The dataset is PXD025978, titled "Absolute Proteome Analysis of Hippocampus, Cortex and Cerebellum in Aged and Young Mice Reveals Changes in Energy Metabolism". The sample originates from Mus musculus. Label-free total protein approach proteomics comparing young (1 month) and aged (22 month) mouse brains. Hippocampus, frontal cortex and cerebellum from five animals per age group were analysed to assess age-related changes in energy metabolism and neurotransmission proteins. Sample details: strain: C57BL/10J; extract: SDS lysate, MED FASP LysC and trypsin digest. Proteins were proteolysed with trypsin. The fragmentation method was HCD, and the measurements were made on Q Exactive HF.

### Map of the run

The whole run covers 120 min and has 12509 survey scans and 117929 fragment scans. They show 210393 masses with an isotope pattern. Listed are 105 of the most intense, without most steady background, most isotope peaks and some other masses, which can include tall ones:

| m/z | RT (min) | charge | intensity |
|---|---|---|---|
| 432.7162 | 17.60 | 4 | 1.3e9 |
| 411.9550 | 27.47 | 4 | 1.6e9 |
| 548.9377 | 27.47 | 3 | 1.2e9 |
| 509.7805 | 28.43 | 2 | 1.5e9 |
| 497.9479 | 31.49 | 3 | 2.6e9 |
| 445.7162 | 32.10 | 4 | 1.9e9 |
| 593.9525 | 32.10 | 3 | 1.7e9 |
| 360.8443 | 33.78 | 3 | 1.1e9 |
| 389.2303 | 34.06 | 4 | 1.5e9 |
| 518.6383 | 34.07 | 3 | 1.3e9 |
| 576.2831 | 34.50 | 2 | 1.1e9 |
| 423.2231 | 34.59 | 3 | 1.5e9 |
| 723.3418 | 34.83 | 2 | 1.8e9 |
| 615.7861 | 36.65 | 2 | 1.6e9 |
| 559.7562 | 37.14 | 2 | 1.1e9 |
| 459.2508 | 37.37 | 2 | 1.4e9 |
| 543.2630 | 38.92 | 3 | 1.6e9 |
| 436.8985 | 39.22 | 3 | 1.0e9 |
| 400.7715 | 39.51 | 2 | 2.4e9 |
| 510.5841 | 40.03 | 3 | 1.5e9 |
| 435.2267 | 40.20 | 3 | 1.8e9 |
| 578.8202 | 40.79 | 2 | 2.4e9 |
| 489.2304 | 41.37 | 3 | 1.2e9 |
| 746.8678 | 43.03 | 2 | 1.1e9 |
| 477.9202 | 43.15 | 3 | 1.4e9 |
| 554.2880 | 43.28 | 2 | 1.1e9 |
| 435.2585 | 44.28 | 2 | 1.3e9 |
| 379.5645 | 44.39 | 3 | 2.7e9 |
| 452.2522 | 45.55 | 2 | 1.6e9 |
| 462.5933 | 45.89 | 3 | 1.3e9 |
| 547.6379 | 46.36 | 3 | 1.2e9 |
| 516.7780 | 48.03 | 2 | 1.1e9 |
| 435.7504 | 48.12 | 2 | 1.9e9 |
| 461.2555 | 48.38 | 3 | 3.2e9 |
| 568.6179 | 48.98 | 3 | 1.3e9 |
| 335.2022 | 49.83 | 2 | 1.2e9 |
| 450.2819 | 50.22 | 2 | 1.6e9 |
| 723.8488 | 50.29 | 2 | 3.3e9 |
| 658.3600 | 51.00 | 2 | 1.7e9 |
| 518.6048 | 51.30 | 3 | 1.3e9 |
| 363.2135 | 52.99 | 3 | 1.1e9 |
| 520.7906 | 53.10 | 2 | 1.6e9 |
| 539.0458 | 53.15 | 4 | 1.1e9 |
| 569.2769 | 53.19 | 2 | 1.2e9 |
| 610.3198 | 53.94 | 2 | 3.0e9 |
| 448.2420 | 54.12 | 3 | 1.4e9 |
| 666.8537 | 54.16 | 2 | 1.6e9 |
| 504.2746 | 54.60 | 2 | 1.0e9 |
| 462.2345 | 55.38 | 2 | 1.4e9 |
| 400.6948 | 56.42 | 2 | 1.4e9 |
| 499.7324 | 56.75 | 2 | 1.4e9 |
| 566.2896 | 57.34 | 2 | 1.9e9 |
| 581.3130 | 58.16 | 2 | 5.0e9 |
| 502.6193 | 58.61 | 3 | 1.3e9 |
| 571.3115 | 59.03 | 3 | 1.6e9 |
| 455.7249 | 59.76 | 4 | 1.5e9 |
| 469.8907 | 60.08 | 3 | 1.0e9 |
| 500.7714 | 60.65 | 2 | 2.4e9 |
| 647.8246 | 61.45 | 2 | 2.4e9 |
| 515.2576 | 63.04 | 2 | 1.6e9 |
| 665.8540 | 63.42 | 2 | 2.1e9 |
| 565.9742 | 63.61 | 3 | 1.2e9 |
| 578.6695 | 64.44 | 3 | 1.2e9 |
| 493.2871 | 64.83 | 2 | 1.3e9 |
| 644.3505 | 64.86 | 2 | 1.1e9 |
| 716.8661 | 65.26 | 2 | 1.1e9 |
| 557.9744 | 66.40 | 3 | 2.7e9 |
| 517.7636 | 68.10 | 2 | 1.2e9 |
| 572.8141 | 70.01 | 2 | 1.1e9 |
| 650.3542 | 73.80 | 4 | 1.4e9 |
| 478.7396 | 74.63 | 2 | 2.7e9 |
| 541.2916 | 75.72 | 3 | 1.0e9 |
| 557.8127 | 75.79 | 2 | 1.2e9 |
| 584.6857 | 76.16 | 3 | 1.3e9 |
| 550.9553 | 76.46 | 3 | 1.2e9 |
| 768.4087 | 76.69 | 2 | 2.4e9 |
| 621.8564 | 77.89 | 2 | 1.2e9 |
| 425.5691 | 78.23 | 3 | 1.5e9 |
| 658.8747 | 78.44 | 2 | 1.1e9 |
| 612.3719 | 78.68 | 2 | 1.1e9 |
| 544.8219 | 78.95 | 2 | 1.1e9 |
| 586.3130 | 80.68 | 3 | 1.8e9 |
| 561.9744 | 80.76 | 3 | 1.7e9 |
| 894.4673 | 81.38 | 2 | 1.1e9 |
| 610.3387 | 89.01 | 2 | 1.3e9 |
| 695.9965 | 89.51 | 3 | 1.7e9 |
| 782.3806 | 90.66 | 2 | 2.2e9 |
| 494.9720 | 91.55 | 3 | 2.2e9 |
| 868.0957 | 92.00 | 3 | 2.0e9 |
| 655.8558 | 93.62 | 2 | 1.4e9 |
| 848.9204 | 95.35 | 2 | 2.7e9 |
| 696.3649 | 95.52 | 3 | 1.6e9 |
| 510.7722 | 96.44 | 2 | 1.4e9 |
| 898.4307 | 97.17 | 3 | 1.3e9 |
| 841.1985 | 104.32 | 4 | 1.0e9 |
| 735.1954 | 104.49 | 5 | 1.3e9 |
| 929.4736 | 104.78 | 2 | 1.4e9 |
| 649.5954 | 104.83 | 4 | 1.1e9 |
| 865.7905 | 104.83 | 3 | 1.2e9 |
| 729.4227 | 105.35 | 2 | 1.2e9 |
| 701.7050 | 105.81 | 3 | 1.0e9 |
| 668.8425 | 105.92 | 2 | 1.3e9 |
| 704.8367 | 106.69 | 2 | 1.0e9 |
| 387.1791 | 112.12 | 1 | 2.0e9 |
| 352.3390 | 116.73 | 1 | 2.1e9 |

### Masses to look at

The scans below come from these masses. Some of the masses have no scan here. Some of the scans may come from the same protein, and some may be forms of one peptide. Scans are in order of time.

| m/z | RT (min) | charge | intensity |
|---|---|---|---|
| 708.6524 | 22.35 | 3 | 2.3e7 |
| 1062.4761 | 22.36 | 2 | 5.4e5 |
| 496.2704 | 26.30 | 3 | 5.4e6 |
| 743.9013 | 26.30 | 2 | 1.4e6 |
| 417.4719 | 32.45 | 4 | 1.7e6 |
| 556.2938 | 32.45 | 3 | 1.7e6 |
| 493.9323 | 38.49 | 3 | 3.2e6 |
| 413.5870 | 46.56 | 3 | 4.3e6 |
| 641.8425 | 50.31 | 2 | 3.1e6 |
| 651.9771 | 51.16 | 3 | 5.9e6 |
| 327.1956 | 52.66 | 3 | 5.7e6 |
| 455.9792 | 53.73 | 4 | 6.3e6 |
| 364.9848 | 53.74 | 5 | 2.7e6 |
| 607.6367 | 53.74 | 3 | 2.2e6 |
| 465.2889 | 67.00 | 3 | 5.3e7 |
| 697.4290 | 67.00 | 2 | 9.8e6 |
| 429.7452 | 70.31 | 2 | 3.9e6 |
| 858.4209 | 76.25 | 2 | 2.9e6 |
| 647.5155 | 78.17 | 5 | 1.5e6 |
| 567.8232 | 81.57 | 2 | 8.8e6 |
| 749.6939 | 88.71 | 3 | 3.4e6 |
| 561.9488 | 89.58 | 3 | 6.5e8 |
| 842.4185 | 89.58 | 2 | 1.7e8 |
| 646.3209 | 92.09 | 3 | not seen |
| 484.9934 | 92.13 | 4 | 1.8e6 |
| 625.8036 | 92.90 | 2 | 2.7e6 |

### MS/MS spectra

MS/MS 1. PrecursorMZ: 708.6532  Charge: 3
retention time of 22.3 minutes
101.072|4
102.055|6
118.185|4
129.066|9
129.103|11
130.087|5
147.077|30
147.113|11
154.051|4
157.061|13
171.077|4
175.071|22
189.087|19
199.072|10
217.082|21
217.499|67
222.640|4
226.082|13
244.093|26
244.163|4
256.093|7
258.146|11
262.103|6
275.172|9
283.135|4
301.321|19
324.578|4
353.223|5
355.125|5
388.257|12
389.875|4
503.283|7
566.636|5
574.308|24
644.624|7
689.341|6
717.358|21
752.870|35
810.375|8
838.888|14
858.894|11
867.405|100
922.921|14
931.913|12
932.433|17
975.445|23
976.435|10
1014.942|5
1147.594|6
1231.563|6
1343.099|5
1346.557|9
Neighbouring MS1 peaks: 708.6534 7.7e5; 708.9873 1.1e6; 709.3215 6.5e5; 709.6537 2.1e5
Suggested sequence: SSSEGGDAGNDTRNTTADLQK (99%)
Matched peaks: 147.11: y1, 275.17: y2, 388.26: y3, 503.28: y4, 574.31: y5, 1147.59: y10, 717.36: y13++, 752.87: y14++, 810.38: y15++, 838.89: y16++, 867.41: y17++, 931.91: y18++, 975.45: y19++, 175.07: b2, 262.10: b3, 129.10: y1-H2O, 130.09: y1-NH3, 258.15: y2-NH3, 858.89: y17-NH3++, 922.92: y18-H2O++, 157.06: b2-H2O, 244.09: b3-H2O, 147.08: a2, 129.07: int AG, 189.09: int SE-CO, 199.07: int SE-H2O, 217.08: int SE, 101.07: immonium Q, 102.06: immonium E

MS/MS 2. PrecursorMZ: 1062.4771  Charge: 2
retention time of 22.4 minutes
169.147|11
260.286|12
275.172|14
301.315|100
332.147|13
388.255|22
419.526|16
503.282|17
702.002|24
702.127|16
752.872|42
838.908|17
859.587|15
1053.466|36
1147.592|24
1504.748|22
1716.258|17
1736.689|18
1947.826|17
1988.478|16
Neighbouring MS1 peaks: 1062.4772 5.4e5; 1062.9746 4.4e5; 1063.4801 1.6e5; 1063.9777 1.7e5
The same neutral mass as scan 1, in a different charge state and at about the same time. Shared peaks include that scan's y2, y3, y4, y10 and y14++.
Suggested sequence: SSSEGGDAGNDTRNTTADLQK (90%)
Matched peaks: 275.17: y2, 388.26: y3, 503.28: y4, 1147.59: y10, 1504.75: y14, 752.87: y14++, 838.91: y16++, 1736.69: b18, 1053.47: prec-H2O++

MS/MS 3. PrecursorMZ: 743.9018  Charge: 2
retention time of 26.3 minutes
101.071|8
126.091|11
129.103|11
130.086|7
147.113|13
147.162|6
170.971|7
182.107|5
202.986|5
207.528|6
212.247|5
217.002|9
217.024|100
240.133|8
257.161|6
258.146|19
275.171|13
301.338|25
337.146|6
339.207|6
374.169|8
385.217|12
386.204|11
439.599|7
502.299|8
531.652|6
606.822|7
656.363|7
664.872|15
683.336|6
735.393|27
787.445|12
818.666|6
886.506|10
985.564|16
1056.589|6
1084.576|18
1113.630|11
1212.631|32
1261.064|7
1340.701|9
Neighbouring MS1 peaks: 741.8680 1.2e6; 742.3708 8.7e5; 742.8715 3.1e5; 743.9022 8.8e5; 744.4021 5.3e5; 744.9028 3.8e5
Suggested sequence: SANTQVVREVQQK (99%)
Matched peaks: 147.11: y1, 275.17: y2, 502.30: y4, 787.45: y6, 886.51: y7, 985.56: y8, 1113.63: y9, 664.87: y11++, 374.17: b4, 1084.58: b10, 1212.63: b11, 606.82: b11++, 1340.70: b12, 129.10: y1-H2O, 130.09: y1-NH3, 257.16: y2-H2O, 258.15: y2-NH3, 386.20: y3-NH3, 385.22: y6-H2O++, 656.36: y11-NH3++, 683.34: b7-NH3, 735.39: prec-NH3++, 101.07: immonium Q

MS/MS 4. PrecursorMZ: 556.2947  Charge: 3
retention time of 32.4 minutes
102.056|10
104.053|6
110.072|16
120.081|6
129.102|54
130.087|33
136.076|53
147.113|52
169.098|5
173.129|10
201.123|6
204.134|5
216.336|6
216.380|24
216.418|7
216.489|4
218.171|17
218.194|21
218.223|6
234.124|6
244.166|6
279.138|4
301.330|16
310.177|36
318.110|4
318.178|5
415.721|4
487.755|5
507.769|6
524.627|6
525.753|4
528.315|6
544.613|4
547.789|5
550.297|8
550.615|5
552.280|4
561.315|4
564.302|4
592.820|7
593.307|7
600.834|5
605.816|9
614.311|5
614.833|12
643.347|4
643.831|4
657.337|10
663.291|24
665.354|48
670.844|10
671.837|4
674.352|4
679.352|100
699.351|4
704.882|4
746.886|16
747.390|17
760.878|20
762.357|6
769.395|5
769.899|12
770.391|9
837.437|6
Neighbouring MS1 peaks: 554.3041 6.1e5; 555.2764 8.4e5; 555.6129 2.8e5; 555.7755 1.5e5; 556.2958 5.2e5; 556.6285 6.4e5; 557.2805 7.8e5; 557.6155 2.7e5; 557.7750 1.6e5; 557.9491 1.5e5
Suggested sequence: NFRQQRPSLTEYK (99%)
Matched peaks: 147.11: y1, 310.18: y2, 837.44: y7, 415.72: b6++, 507.77: b8++, 564.30: b9++, 614.83: b10++, 679.35: b11++, 760.88: b12++, 129.10: y1-H2O, 130.09: y1-NH3, 318.18: y5-H2O++, 605.82: b10-H2O++, 670.84: b11-NH3++, 234.12: a2, 550.30: prec-H2O+++, 550.62: prec-NH3+++, 173.13: int SL-CO, 201.12: int SL, 102.06: immonium E, 120.08: immonium F, 136.08: immonium Y

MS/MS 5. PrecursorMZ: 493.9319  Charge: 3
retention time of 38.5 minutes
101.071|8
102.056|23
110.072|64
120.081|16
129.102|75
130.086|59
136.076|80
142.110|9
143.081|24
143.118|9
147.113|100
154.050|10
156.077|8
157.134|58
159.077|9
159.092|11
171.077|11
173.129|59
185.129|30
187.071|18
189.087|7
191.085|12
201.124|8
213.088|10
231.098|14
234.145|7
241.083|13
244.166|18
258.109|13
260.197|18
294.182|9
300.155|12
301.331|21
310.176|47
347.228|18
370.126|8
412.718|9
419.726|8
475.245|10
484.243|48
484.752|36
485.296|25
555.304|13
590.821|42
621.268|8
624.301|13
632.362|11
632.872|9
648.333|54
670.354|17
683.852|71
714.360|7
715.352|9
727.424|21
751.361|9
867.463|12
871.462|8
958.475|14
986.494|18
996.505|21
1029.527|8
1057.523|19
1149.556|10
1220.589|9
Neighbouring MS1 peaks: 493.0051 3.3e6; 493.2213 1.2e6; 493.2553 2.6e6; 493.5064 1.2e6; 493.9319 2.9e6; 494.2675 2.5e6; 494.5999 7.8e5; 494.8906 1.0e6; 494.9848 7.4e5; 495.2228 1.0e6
Suggested sequence: IADAIENRSTVYK (99%)
Matched peaks: 147.11: y1, 310.18: y2, 867.46: y7, 996.51: y8, 555.30: y9++, 590.82: y10++, 648.33: y11++, 683.85: y12++, 185.13: b2, 300.16: b3, 129.10: y1-H2O, 130.09: y1-NH3, 157.13: a2, 159.08: int AD-CO, 171.08: int ST-H2O, 173.13: int TV-CO, 187.07: int AD, 189.09: int ST, 201.12: int TV, 258.11: int ADA, 102.06: immonium E, 136.08: immonium Y

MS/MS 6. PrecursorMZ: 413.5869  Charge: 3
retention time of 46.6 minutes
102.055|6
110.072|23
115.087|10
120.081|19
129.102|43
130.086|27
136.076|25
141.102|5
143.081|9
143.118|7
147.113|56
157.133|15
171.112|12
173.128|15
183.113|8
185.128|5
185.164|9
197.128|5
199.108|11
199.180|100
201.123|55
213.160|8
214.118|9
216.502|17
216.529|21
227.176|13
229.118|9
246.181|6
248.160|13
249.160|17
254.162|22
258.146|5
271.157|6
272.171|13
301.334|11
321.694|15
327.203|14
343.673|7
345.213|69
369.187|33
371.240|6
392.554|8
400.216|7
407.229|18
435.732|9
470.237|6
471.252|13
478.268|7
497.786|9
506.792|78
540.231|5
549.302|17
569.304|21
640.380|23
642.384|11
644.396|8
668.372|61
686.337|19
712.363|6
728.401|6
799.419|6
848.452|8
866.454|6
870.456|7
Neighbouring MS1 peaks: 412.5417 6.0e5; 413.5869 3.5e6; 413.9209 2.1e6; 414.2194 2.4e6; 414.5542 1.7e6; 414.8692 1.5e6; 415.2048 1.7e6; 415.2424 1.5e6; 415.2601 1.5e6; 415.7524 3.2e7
Suggested sequence: unknown

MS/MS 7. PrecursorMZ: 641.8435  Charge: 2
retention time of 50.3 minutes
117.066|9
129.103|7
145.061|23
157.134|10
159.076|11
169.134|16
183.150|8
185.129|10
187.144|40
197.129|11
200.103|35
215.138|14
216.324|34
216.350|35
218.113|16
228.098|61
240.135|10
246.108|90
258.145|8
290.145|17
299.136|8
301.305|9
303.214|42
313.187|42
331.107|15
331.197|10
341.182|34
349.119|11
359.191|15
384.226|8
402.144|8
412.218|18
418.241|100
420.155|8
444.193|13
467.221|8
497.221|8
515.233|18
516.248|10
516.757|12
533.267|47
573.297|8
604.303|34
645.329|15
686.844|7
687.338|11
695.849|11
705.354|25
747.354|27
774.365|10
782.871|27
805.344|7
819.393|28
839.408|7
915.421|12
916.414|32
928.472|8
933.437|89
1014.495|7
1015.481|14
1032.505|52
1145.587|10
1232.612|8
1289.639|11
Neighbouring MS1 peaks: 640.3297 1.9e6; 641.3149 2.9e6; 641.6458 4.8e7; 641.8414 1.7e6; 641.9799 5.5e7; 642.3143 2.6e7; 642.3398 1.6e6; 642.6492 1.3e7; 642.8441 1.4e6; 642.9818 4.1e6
Suggested sequence: no peptide assigned

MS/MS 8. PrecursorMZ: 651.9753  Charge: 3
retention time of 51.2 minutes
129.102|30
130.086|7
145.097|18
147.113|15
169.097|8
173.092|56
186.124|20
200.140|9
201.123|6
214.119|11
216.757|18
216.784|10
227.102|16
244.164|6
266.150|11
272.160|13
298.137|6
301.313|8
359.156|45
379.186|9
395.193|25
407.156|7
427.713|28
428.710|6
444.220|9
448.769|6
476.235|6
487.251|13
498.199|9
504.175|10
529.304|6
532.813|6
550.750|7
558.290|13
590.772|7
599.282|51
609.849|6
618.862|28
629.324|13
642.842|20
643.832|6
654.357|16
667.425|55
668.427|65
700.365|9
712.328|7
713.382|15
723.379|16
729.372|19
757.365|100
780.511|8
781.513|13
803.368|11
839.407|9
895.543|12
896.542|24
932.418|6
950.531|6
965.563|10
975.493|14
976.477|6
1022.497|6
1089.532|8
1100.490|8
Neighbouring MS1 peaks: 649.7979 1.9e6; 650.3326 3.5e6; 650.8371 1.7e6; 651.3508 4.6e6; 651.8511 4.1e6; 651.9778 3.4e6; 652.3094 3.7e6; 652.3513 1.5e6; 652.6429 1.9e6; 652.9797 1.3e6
Suggested sequence: SREAPLCPPAECAAAKPEN (99%)
Matched peaks: 359.16: y3, 487.25: y4, 558.29: y5, 629.32: y6, 700.37: y7, 803.37: y8, 932.42: y9, 1100.49: y11, 550.75: y11++, 599.28: y12++, 444.22: b4, 654.36: b6, 757.37: b7, 379.19: b7++, 427.71: b8++, 476.24: b9++, 1022.50: b10, 590.77: y12-NH3++, 729.37: a7, 214.12: int AAA, 266.15: int PPA, 298.14: int EAP, 395.19: int PPAE, 498.20: int PPAEC

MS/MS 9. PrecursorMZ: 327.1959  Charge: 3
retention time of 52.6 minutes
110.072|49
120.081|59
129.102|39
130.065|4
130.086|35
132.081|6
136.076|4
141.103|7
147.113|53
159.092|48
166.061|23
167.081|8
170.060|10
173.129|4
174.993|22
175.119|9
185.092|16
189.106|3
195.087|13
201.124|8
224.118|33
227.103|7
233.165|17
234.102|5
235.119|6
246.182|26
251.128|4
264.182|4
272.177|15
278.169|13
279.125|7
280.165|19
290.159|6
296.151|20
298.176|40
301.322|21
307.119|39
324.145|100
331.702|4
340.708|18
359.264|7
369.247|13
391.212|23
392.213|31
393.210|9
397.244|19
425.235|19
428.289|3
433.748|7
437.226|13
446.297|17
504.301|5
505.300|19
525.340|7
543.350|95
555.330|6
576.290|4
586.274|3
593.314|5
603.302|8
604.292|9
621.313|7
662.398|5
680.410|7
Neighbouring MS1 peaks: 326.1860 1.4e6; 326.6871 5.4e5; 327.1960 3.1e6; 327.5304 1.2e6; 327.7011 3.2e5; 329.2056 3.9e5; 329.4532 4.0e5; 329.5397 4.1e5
Suggested sequence: WLHPSLVK (45%) or WLHSPLVK (30%) or another sequence or form (25%)
The order of two neighbouring residues is in doubt.
Matched peaks (top candidate): 147.11: y1, 246.18: y2, 359.26: y3, 446.30: y4, 543.35: y5, 272.18: y5++, 680.41: y6, 340.71: y6++, 397.24: y7++, 437.23: b3, 621.31: b5, 129.10: y1-H2O, 130.09: y1-NH3, 428.29: y4-H2O, 525.34: y5-H2O, 662.40: y6-H2O, 331.70: y6-H2O++, 603.30: b5-H2O, 280.17: int PSL-H2O, 298.18: int PSL, 110.07: immonium H, 159.09: immonium W

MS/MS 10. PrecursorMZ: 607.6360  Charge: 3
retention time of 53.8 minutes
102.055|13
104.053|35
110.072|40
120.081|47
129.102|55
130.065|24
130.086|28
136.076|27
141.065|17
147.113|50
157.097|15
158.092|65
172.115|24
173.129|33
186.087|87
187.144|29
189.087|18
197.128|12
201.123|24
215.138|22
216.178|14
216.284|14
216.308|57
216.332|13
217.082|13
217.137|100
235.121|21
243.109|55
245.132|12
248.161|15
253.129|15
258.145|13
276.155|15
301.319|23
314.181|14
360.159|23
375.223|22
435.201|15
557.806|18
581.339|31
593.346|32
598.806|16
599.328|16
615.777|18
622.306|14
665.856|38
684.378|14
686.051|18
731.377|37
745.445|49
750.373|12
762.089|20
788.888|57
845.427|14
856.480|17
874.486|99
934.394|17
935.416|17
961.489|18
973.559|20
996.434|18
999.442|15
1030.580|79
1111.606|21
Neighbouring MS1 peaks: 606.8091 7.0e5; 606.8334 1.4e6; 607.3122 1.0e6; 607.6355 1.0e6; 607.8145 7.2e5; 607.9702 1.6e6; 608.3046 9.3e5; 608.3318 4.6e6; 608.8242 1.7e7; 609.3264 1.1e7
Suggested sequence: MIDMPVERMHPHLSK (90%)
Matched peaks: 147.11: y1, 581.34: y5, 665.86: y11++, 731.38: y12++, 788.89: y13++, 845.43: y14++, 245.13: b2, 360.16: b3, 129.10: y1-H2O, 130.09: y1-NH3, 217.14: a2, 750.37: int PVERMH, 102.06: immonium E, 104.05: immonium M, 110.07: immonium H
Another precursor seems to contribute: NAGVEGSLIVEK (2+), giving 186.09: b2, 243.11: b3, 276.16: y2, 375.22: y3, 745.45: y7, 874.49: y8, 973.56: y9, 1030.58: y10

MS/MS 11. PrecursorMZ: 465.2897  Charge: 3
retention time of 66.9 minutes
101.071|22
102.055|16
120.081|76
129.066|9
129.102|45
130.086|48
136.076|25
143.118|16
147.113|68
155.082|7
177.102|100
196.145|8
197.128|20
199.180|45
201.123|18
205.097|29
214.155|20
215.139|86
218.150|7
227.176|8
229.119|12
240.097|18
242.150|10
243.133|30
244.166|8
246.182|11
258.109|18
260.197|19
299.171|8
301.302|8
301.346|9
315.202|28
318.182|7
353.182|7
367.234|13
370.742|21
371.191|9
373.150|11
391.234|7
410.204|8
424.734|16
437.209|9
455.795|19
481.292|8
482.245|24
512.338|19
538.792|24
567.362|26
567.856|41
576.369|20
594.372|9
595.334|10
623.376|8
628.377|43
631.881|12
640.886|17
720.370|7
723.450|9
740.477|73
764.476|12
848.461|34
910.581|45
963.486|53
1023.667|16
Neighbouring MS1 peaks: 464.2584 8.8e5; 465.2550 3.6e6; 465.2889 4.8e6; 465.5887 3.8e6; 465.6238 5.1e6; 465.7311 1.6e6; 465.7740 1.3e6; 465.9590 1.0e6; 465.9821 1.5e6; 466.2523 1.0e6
Suggested sequence: LEQLGIPRQVLK (99%)
Matched peaks: 147.11: y1, 260.20: y2, 244.17: y4++, 740.48: y6, 370.74: y6++, 910.58: y8, 455.80: y8++, 1023.67: y9, 512.34: y9++, 576.37: y10++, 640.89: y11++, 243.13: b2, 371.19: b3, 129.10: y1-H2O, 130.09: y1-NH3, 723.45: y6-NH3, 567.86: y10-NH3++, 631.88: y11-H2O++, 353.18: b3-H2O, 215.14: a2, 299.17: int QLG, 481.29: int PRQV, 594.37: int PRQVL, 101.07: immonium Q, 102.06: immonium E
Another precursor seems to contribute: GFLIDGYPREVK (3+), giving 205.10: b2, 246.18: y2, 318.18: b3, 628.38: y5, 848.46: y7, 963.49: y8

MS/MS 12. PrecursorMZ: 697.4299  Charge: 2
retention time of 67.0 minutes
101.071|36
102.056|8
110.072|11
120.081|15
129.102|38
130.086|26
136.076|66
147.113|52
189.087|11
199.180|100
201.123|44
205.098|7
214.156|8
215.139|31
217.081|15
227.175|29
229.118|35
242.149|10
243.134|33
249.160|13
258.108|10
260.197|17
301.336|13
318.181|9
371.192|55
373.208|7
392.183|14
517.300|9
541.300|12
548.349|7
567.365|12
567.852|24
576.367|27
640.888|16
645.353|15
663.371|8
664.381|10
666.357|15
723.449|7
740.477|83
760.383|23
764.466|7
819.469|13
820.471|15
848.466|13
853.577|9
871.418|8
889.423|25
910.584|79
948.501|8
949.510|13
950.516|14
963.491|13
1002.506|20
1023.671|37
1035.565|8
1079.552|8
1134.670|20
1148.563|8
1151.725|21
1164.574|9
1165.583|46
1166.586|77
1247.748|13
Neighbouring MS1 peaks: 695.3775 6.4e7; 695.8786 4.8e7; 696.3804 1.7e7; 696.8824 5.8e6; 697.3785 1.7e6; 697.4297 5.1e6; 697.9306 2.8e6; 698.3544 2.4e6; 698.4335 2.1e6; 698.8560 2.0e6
Same neutral mass as scan 11, at another charge and at about the same time. Shared peaks include that scan's b3, y1, y2, y6, y8, y9, y10++ and y11++.
Suggested sequence: LEQLGIPRQVLK (99%)
Matched peaks: 147.11: y1, 260.20: y2, 740.48: y6, 910.58: y8, 1023.67: y9, 1151.73: y10, 576.37: y10++, 640.89: y11++, 243.13: b2, 371.19: b3, 541.30: b5, 1134.67: b10, 1247.75: b11, 129.10: y1-H2O, 130.09: y1-NH3, 723.45: y6-NH3, 567.85: y10-NH3++, 215.14: a2, 101.07: immonium Q, 102.06: immonium E

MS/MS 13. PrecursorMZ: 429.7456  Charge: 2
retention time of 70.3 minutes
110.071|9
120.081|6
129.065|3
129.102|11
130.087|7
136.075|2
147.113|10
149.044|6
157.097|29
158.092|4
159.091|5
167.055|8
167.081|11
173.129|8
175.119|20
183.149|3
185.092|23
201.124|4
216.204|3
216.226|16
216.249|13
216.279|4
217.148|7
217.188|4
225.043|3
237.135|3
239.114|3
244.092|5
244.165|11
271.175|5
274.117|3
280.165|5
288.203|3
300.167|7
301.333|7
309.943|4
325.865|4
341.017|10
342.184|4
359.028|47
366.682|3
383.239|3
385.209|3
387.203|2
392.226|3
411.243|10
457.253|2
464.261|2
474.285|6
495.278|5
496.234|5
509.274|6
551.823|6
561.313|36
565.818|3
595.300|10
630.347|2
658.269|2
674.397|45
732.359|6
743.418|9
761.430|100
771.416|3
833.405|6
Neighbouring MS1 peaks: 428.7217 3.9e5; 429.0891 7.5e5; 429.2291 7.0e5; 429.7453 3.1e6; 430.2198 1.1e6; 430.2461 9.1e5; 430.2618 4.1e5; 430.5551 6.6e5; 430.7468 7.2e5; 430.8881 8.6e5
Suggested sequence: PSLSWLR (99%)
Matched peaks: 175.12: y1, 288.20: y2, 474.29: y3, 561.31: y4, 674.40: y5, 761.43: y6, 185.09: b2, 385.21: b4, 158.09: y1-NH3, 271.18: y2-NH3, 457.25: y3-NH3, 743.42: y6-H2O, 167.08: b2-H2O, 280.17: b3-H2O, 157.10: a2, 173.13: int SL-CO, 201.12: int SL, 274.12: int SW, 387.20: int LSW, 159.09: immonium W

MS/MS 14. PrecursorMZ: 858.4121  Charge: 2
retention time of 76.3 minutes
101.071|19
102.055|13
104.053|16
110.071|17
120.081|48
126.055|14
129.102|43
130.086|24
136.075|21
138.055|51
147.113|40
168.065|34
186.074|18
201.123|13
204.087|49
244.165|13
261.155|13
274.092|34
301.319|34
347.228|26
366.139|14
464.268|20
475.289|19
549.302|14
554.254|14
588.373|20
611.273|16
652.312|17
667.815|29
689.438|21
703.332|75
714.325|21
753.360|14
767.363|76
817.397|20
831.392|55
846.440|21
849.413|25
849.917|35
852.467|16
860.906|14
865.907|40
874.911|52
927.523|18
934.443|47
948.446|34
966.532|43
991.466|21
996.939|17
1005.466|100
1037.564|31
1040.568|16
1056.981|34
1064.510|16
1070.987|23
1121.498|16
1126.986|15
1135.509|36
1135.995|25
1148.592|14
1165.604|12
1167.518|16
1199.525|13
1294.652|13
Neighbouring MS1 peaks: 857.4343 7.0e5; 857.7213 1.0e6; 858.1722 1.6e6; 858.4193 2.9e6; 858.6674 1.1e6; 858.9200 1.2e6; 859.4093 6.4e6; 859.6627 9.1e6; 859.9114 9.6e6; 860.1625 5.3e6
Suggested sequence: RSIQFVDW[Dioxidation]CPTGFK (40%) or another sequence or form (60%)
Matched peaks: 147.11: y1, 549.30: y5, 652.31: y6, 846.44: b7, 1064.51: b8, 1167.52: b9, 129.10: y1-H2O, 130.09: y1-NH3, 849.41: prec-H2O++, 101.07: immonium Q, 120.08: immonium F, 849.92: prec-H2O++ iso1

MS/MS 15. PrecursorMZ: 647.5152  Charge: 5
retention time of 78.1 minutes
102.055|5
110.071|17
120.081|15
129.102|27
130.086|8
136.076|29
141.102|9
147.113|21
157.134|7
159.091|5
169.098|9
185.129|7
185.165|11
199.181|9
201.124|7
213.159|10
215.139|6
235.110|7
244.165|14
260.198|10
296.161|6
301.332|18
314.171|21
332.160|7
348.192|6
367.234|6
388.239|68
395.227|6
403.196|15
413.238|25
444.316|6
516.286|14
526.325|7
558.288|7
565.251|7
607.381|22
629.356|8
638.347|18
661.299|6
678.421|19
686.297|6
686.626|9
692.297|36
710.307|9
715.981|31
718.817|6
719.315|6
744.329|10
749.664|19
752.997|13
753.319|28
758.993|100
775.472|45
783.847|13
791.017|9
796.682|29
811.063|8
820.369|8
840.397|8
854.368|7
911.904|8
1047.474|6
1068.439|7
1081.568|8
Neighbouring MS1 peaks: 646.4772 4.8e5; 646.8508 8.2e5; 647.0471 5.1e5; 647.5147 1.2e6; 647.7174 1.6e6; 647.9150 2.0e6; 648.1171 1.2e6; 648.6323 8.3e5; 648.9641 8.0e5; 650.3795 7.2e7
Suggested sequence: QFRDEELEHHDTGLDHDAELAPAYALLK (99%)
Matched peaks: 147.11: y1, 260.20: y2, 444.32: y4, 607.38: y5, 678.42: y6, 775.47: y7, 388.24: y7++, 1047.47: b8, 661.30: b10++, 718.82: b11++, 911.90: b15++, 692.30: b17+++, 715.98: b18+++, 758.99: b19+++, 796.68: b20+++, 820.37: b21+++, 129.10: y1-H2O, 130.09: y1-NH3, 710.31: b11-NH3++, 141.10: int AP-CO, 157.13: int LA-CO, 169.10: int AP, 185.13: int LA, 296.16: int AEL-H2O, 314.17: int AEL, 332.16: int PAY, 348.19: int YAL, 403.20: int APAY, 516.29: int PAYAL, 102.06: immonium E, 110.07: immonium H, 120.08: immonium F, 136.08: immonium Y, 719.32: b11++ iso1

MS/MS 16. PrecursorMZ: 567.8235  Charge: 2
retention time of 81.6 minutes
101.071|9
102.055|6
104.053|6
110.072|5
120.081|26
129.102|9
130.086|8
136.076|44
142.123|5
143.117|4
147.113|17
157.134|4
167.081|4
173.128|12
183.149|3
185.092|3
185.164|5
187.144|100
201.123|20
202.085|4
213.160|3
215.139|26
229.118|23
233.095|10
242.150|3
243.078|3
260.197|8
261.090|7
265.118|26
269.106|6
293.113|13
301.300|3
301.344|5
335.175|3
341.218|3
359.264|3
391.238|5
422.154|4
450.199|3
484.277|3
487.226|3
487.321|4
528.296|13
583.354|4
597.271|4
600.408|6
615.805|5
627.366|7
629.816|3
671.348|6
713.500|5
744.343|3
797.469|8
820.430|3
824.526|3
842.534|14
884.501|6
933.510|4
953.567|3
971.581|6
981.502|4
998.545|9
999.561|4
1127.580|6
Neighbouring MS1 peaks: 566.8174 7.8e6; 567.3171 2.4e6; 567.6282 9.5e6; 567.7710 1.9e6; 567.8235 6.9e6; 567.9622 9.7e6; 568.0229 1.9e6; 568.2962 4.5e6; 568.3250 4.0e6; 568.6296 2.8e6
Suggested sequence: YEELLQVIK (99%)
Matched peaks: 147.11: y1, 260.20: y2, 359.26: y3, 487.32: y4, 600.41: y5, 713.50: y6, 842.53: y7, 971.58: y8, 293.11: b2, 422.15: b3, 129.10: y1-H2O, 130.09: y1-NH3, 824.53: y7-H2O, 953.57: y8-H2O, 265.12: a2, 341.22: int LQV, 484.28: int ELLQ, 101.07: immonium Q, 102.06: immonium E, 136.08: immonium Y
Another precursor seems to contribute: TIVEMENSGLVHMLK (3+), giving 215.14: b2, 391.24: y3, 528.30: y4, 627.37: y5, 797.47: y7, 884.50: y8, 998.55: y9, 1127.58: y10

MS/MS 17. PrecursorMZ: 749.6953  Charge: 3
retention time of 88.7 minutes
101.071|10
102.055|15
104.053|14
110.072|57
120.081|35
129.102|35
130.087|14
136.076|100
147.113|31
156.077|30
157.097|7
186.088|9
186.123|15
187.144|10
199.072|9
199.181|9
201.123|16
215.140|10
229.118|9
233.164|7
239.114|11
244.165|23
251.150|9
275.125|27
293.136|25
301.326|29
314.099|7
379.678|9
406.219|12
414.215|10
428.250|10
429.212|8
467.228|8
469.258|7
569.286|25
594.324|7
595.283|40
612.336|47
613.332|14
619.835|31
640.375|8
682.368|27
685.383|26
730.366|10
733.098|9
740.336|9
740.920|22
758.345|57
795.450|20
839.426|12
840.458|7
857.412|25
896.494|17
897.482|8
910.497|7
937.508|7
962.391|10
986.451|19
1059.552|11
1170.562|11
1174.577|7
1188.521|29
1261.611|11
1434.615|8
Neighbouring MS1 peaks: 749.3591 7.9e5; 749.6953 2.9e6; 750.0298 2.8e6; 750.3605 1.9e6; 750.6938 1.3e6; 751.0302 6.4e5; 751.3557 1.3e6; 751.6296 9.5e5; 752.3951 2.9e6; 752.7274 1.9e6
Suggested sequence: HTLDQYVESDYTLLYLHH (99%)
Matched peaks: 156.08: y1, 293.14: y2, 406.22: y3, 569.29: y4, 682.37: y5, 795.45: y6, 896.49: y7, 1059.55: y8, 1174.58: y9, 1261.61: y10, 239.11: b2, 467.23: b4, 595.28: b5, 758.35: b6, 379.68: b6++, 857.41: b7, 429.21: b7++, 986.45: b8, 1188.52: b10, 275.13: y2-H2O, 740.34: b6-H2O, 1434.62: b12-H2O, 187.14: int TL-CO, 201.12: int LD-CO, 215.14: int TL, 229.12: int LD, 251.15: int LH, 414.22: int YLH, 101.07: immonium Q, 102.06: immonium E, 110.07: immonium H, 136.08: immonium Y

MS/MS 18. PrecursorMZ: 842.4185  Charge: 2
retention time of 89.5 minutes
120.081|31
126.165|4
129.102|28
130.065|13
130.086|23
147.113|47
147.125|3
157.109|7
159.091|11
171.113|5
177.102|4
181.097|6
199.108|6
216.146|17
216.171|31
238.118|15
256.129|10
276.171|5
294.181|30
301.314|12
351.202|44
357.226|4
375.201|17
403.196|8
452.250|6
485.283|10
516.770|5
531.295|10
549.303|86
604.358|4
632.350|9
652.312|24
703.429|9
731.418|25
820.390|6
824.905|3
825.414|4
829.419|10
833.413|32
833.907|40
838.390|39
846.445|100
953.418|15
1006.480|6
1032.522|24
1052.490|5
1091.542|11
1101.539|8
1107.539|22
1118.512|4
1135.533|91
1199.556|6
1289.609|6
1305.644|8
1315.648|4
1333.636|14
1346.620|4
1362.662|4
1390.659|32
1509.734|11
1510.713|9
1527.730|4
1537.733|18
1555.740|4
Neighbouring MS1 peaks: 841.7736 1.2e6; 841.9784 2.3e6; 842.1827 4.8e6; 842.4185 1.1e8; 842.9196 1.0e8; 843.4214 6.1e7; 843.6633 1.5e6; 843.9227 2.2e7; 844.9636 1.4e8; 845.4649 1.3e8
Suggested sequence: RSIQFVDWCPTGFK (99%)
Matched peaks: 147.11: y1, 294.18: y2, 351.20: y3, 452.25: y4, 549.30: y5, 652.31: y6, 838.39: y7, 953.42: y8, 1052.49: y9, 1199.56: y10, 1527.73: y13, 357.23: b3, 485.28: b4, 632.35: b5, 731.42: b6, 846.45: b7, 1032.52: b8, 516.77: b8++, 1135.53: b9, 1333.64: b11, 1390.66: b12, 1537.73: b13, 129.10: y1-H2O, 130.09: y1-NH3, 276.17: y2-H2O, 531.30: y5-H2O, 1510.71: y13-NH3, 829.42: b7-NH3, 1118.51: b9-NH3, 216.15: a2, 604.36: a5, 703.43: a6, 1107.54: a9, 1305.64: a11, 1362.66: a12, 1509.73: a13, 833.41: prec-H2O++, 833.91: prec-NH3++, 171.11: int PT-CO, 181.10: int PT-H2O, 199.11: int PT, 238.12: int PTG-H2O, 256.13: int PTG, 375.20: int QFV, 403.20: int PTGF, 120.08: immonium F, 159.09: immonium W

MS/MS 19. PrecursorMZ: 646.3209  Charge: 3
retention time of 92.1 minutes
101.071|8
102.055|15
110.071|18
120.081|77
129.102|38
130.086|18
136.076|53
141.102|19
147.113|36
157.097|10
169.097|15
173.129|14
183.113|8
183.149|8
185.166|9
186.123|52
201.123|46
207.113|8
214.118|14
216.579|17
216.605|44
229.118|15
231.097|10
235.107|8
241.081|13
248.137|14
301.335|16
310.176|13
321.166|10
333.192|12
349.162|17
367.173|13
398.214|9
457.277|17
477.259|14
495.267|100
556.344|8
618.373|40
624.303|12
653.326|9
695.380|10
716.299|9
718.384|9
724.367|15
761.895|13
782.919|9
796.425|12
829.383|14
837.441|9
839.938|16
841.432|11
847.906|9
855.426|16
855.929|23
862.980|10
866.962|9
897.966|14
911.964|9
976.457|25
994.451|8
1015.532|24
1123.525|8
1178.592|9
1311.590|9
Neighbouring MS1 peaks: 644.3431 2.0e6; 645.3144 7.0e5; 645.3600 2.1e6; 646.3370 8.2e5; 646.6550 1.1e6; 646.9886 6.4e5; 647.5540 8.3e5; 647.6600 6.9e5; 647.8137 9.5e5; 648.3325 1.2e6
Suggested sequence: EEDGFRLFFTSIPGGHK (90%)
Matched peaks: 147.11: y1, 398.21: y4, 495.27: y5, 248.14: y5++, 695.38: y7, 796.43: y8, 839.94: y15++, 129.10: y1-H2O, 130.09: y1-NH3, 241.08: b2-H2O, 716.30: b6-H2O, 829.38: b7-H2O, 976.46: b8-H2O, 1123.53: b9-H2O, 1311.59: b11-H2O, 102.06: a1, 231.10: a2, 349.16: int PGGH, 110.07: immonium H, 120.08: immonium F

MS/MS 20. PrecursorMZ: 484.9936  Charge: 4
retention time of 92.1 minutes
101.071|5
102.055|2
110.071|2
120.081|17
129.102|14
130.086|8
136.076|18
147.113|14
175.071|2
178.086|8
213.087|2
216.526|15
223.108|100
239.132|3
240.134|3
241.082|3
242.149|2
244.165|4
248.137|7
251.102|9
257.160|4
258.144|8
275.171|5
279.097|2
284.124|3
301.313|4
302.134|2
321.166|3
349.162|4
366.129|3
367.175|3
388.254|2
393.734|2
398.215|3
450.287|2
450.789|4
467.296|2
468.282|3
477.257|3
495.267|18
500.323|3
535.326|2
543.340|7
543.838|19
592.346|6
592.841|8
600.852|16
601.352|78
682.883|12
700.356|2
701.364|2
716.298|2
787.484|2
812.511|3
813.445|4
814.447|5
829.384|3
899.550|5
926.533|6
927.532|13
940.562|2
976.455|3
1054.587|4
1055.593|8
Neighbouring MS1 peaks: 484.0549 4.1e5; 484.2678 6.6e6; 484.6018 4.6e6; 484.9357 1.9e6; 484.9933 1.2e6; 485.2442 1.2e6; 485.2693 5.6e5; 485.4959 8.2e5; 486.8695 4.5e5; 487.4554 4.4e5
The same neutral mass as scan 19, at another charge and at about the same time. Shared peaks include that scan's y1, y4, y5 and y5++.
Suggested sequence: EEDGFRLFFTSIPGGHK (60%) or another sequence or form (40%)
Matched peaks: 147.11: y1, 398.22: y4, 495.27: y5, 248.14: y5++, 129.10: y1-H2O, 130.09: y1-NH3, 241.08: b2-H2O, 716.30: b6-H2O, 829.38: b7-H2O, 976.46: b8-H2O, 102.06: a1, 110.07: immonium H, 120.08: immonium F

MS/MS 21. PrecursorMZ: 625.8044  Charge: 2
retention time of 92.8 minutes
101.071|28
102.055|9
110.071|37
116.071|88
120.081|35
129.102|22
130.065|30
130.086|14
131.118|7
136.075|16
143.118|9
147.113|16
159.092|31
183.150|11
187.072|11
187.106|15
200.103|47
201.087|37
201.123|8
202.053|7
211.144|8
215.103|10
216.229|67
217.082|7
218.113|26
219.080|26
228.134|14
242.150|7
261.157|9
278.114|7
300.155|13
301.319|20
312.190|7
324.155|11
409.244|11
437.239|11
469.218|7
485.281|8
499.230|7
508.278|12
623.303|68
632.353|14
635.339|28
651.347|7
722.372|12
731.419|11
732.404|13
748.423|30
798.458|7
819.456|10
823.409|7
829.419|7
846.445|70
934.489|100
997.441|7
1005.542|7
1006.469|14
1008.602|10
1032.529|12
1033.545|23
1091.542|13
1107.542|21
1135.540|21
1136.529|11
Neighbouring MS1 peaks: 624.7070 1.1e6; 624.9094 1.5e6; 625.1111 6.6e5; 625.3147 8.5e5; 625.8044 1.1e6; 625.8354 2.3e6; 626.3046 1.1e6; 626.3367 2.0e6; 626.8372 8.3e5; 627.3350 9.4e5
Against scan 18, this peptide measures about 433.23 Da lighter. Recurring here: that scan's b4, b5, b6, b7, b8 and b9. Moved by the same mass: that scan's y5 to 116.07 (y1 here), y6 to 219.08 (y2 here).
Suggested sequence: RSIQFVDWCP (99%)
Matched peaks: 116.07: y1, 219.08: y2, 485.28: b4, 632.35: b5, 731.42: b6, 846.45: b7, 1032.53: b8, 1135.54: b9, 829.42: b7-NH3, 1107.54: a9, 101.07: immonium Q, 120.08: immonium F, 159.09: immonium W

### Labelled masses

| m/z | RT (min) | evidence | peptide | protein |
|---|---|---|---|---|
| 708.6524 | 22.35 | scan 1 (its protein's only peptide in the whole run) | SSSEGGDAGNDTRNTTADLQK | Hdgfl3 (rests on one peptide) |
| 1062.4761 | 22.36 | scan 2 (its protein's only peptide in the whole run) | SSSEGGDAGNDTRNTTADLQK | Hdgfl3 (rests on one peptide) |
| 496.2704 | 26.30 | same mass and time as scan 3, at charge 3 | SANTQVVREVQQK | Arhgap1 |
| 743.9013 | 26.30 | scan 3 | SANTQVVREVQQK | Arhgap1 |
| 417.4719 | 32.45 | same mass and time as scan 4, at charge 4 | NFRQQRPSLTEYK | Iqcb1 |
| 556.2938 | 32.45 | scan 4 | NFRQQRPSLTEYK | Iqcb1 |
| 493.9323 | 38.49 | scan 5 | IADAIENRSTVYK | Gnl3l |
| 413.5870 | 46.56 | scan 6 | unknown | - |
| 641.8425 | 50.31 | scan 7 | unknown | - |
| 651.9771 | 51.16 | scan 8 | SREAPLCPPAECAAAKPEN | Custos |
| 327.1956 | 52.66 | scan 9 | WLHPSLVK (only a guess) | - |
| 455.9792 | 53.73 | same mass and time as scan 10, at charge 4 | MIDMPVERMHPHLSK | Rnps1 |
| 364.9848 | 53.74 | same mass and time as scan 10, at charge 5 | MIDMPVERMHPHLSK | Rnps1 |
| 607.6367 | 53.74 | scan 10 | MIDMPVERMHPHLSK | Rnps1 |
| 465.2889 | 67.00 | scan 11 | LEQLGIPRQVLK | Arhgap1 |
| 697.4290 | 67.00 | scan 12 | LEQLGIPRQVLK | Arhgap1 |
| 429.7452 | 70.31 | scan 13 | PSLSWLR | Arhgap1 |
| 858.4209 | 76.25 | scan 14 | RSIQFVDW[Dioxidation]CPTGFK (only a guess) | Tuba1b (or a close relative), if the peptide is right |
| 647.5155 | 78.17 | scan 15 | QFRDEELEHHDTGLDHDAELAPAYALLK | Coq7 |
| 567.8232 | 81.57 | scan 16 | YEELLQVIK | Coq7 |
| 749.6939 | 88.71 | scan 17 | HTLDQYVESDYTLLYLHH | Arhgap1 |
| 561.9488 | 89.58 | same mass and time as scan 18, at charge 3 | RSIQFVDWCPTGFK | Tuba1b (or a close relative) |
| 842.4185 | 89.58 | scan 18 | RSIQFVDWCPTGFK | Tuba1b (or a close relative) |
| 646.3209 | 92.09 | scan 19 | EEDGFRLFFTSIPGGHK | Custos |
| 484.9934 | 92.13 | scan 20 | EEDGFRLFFTSIPGGHK (uncertain) | Custos, if the peptide is right |
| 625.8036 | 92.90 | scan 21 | RSIQFVDWCP | Tuba1b (or a close relative) |

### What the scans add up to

- Scans 3, 11, 12, 13 and 17: 4 peptides of Rho GTPase-activating protein 1 (Arhgap1, Q5FWK3). These scans cover residues 110-127, 135-141, 201-212 and 284-296 of its 439 residues.
- Scans 8 and 19: 2 peptides of Protein CUSTOS (Custos, Q3UY34). These scans cover residues 119-135 and 238-256 of its 256 residues. Scan 20 may belong here too.
- Scans 15 and 16: 2 peptides of NADPH-dependent 3-demethoxyubiquinone 3-hydroxylase, mitochondrial (Coq7, P97478). These scans cover residues 164-200 of its 217 residues.
- Scans 18 and 21: 2 peptides of Tubulin alpha-1B chain (Tuba1b, P05213). These scans cover residues 339-352 of its 451 residues. Each could also come from a close relative. Scan 14 may belong here too.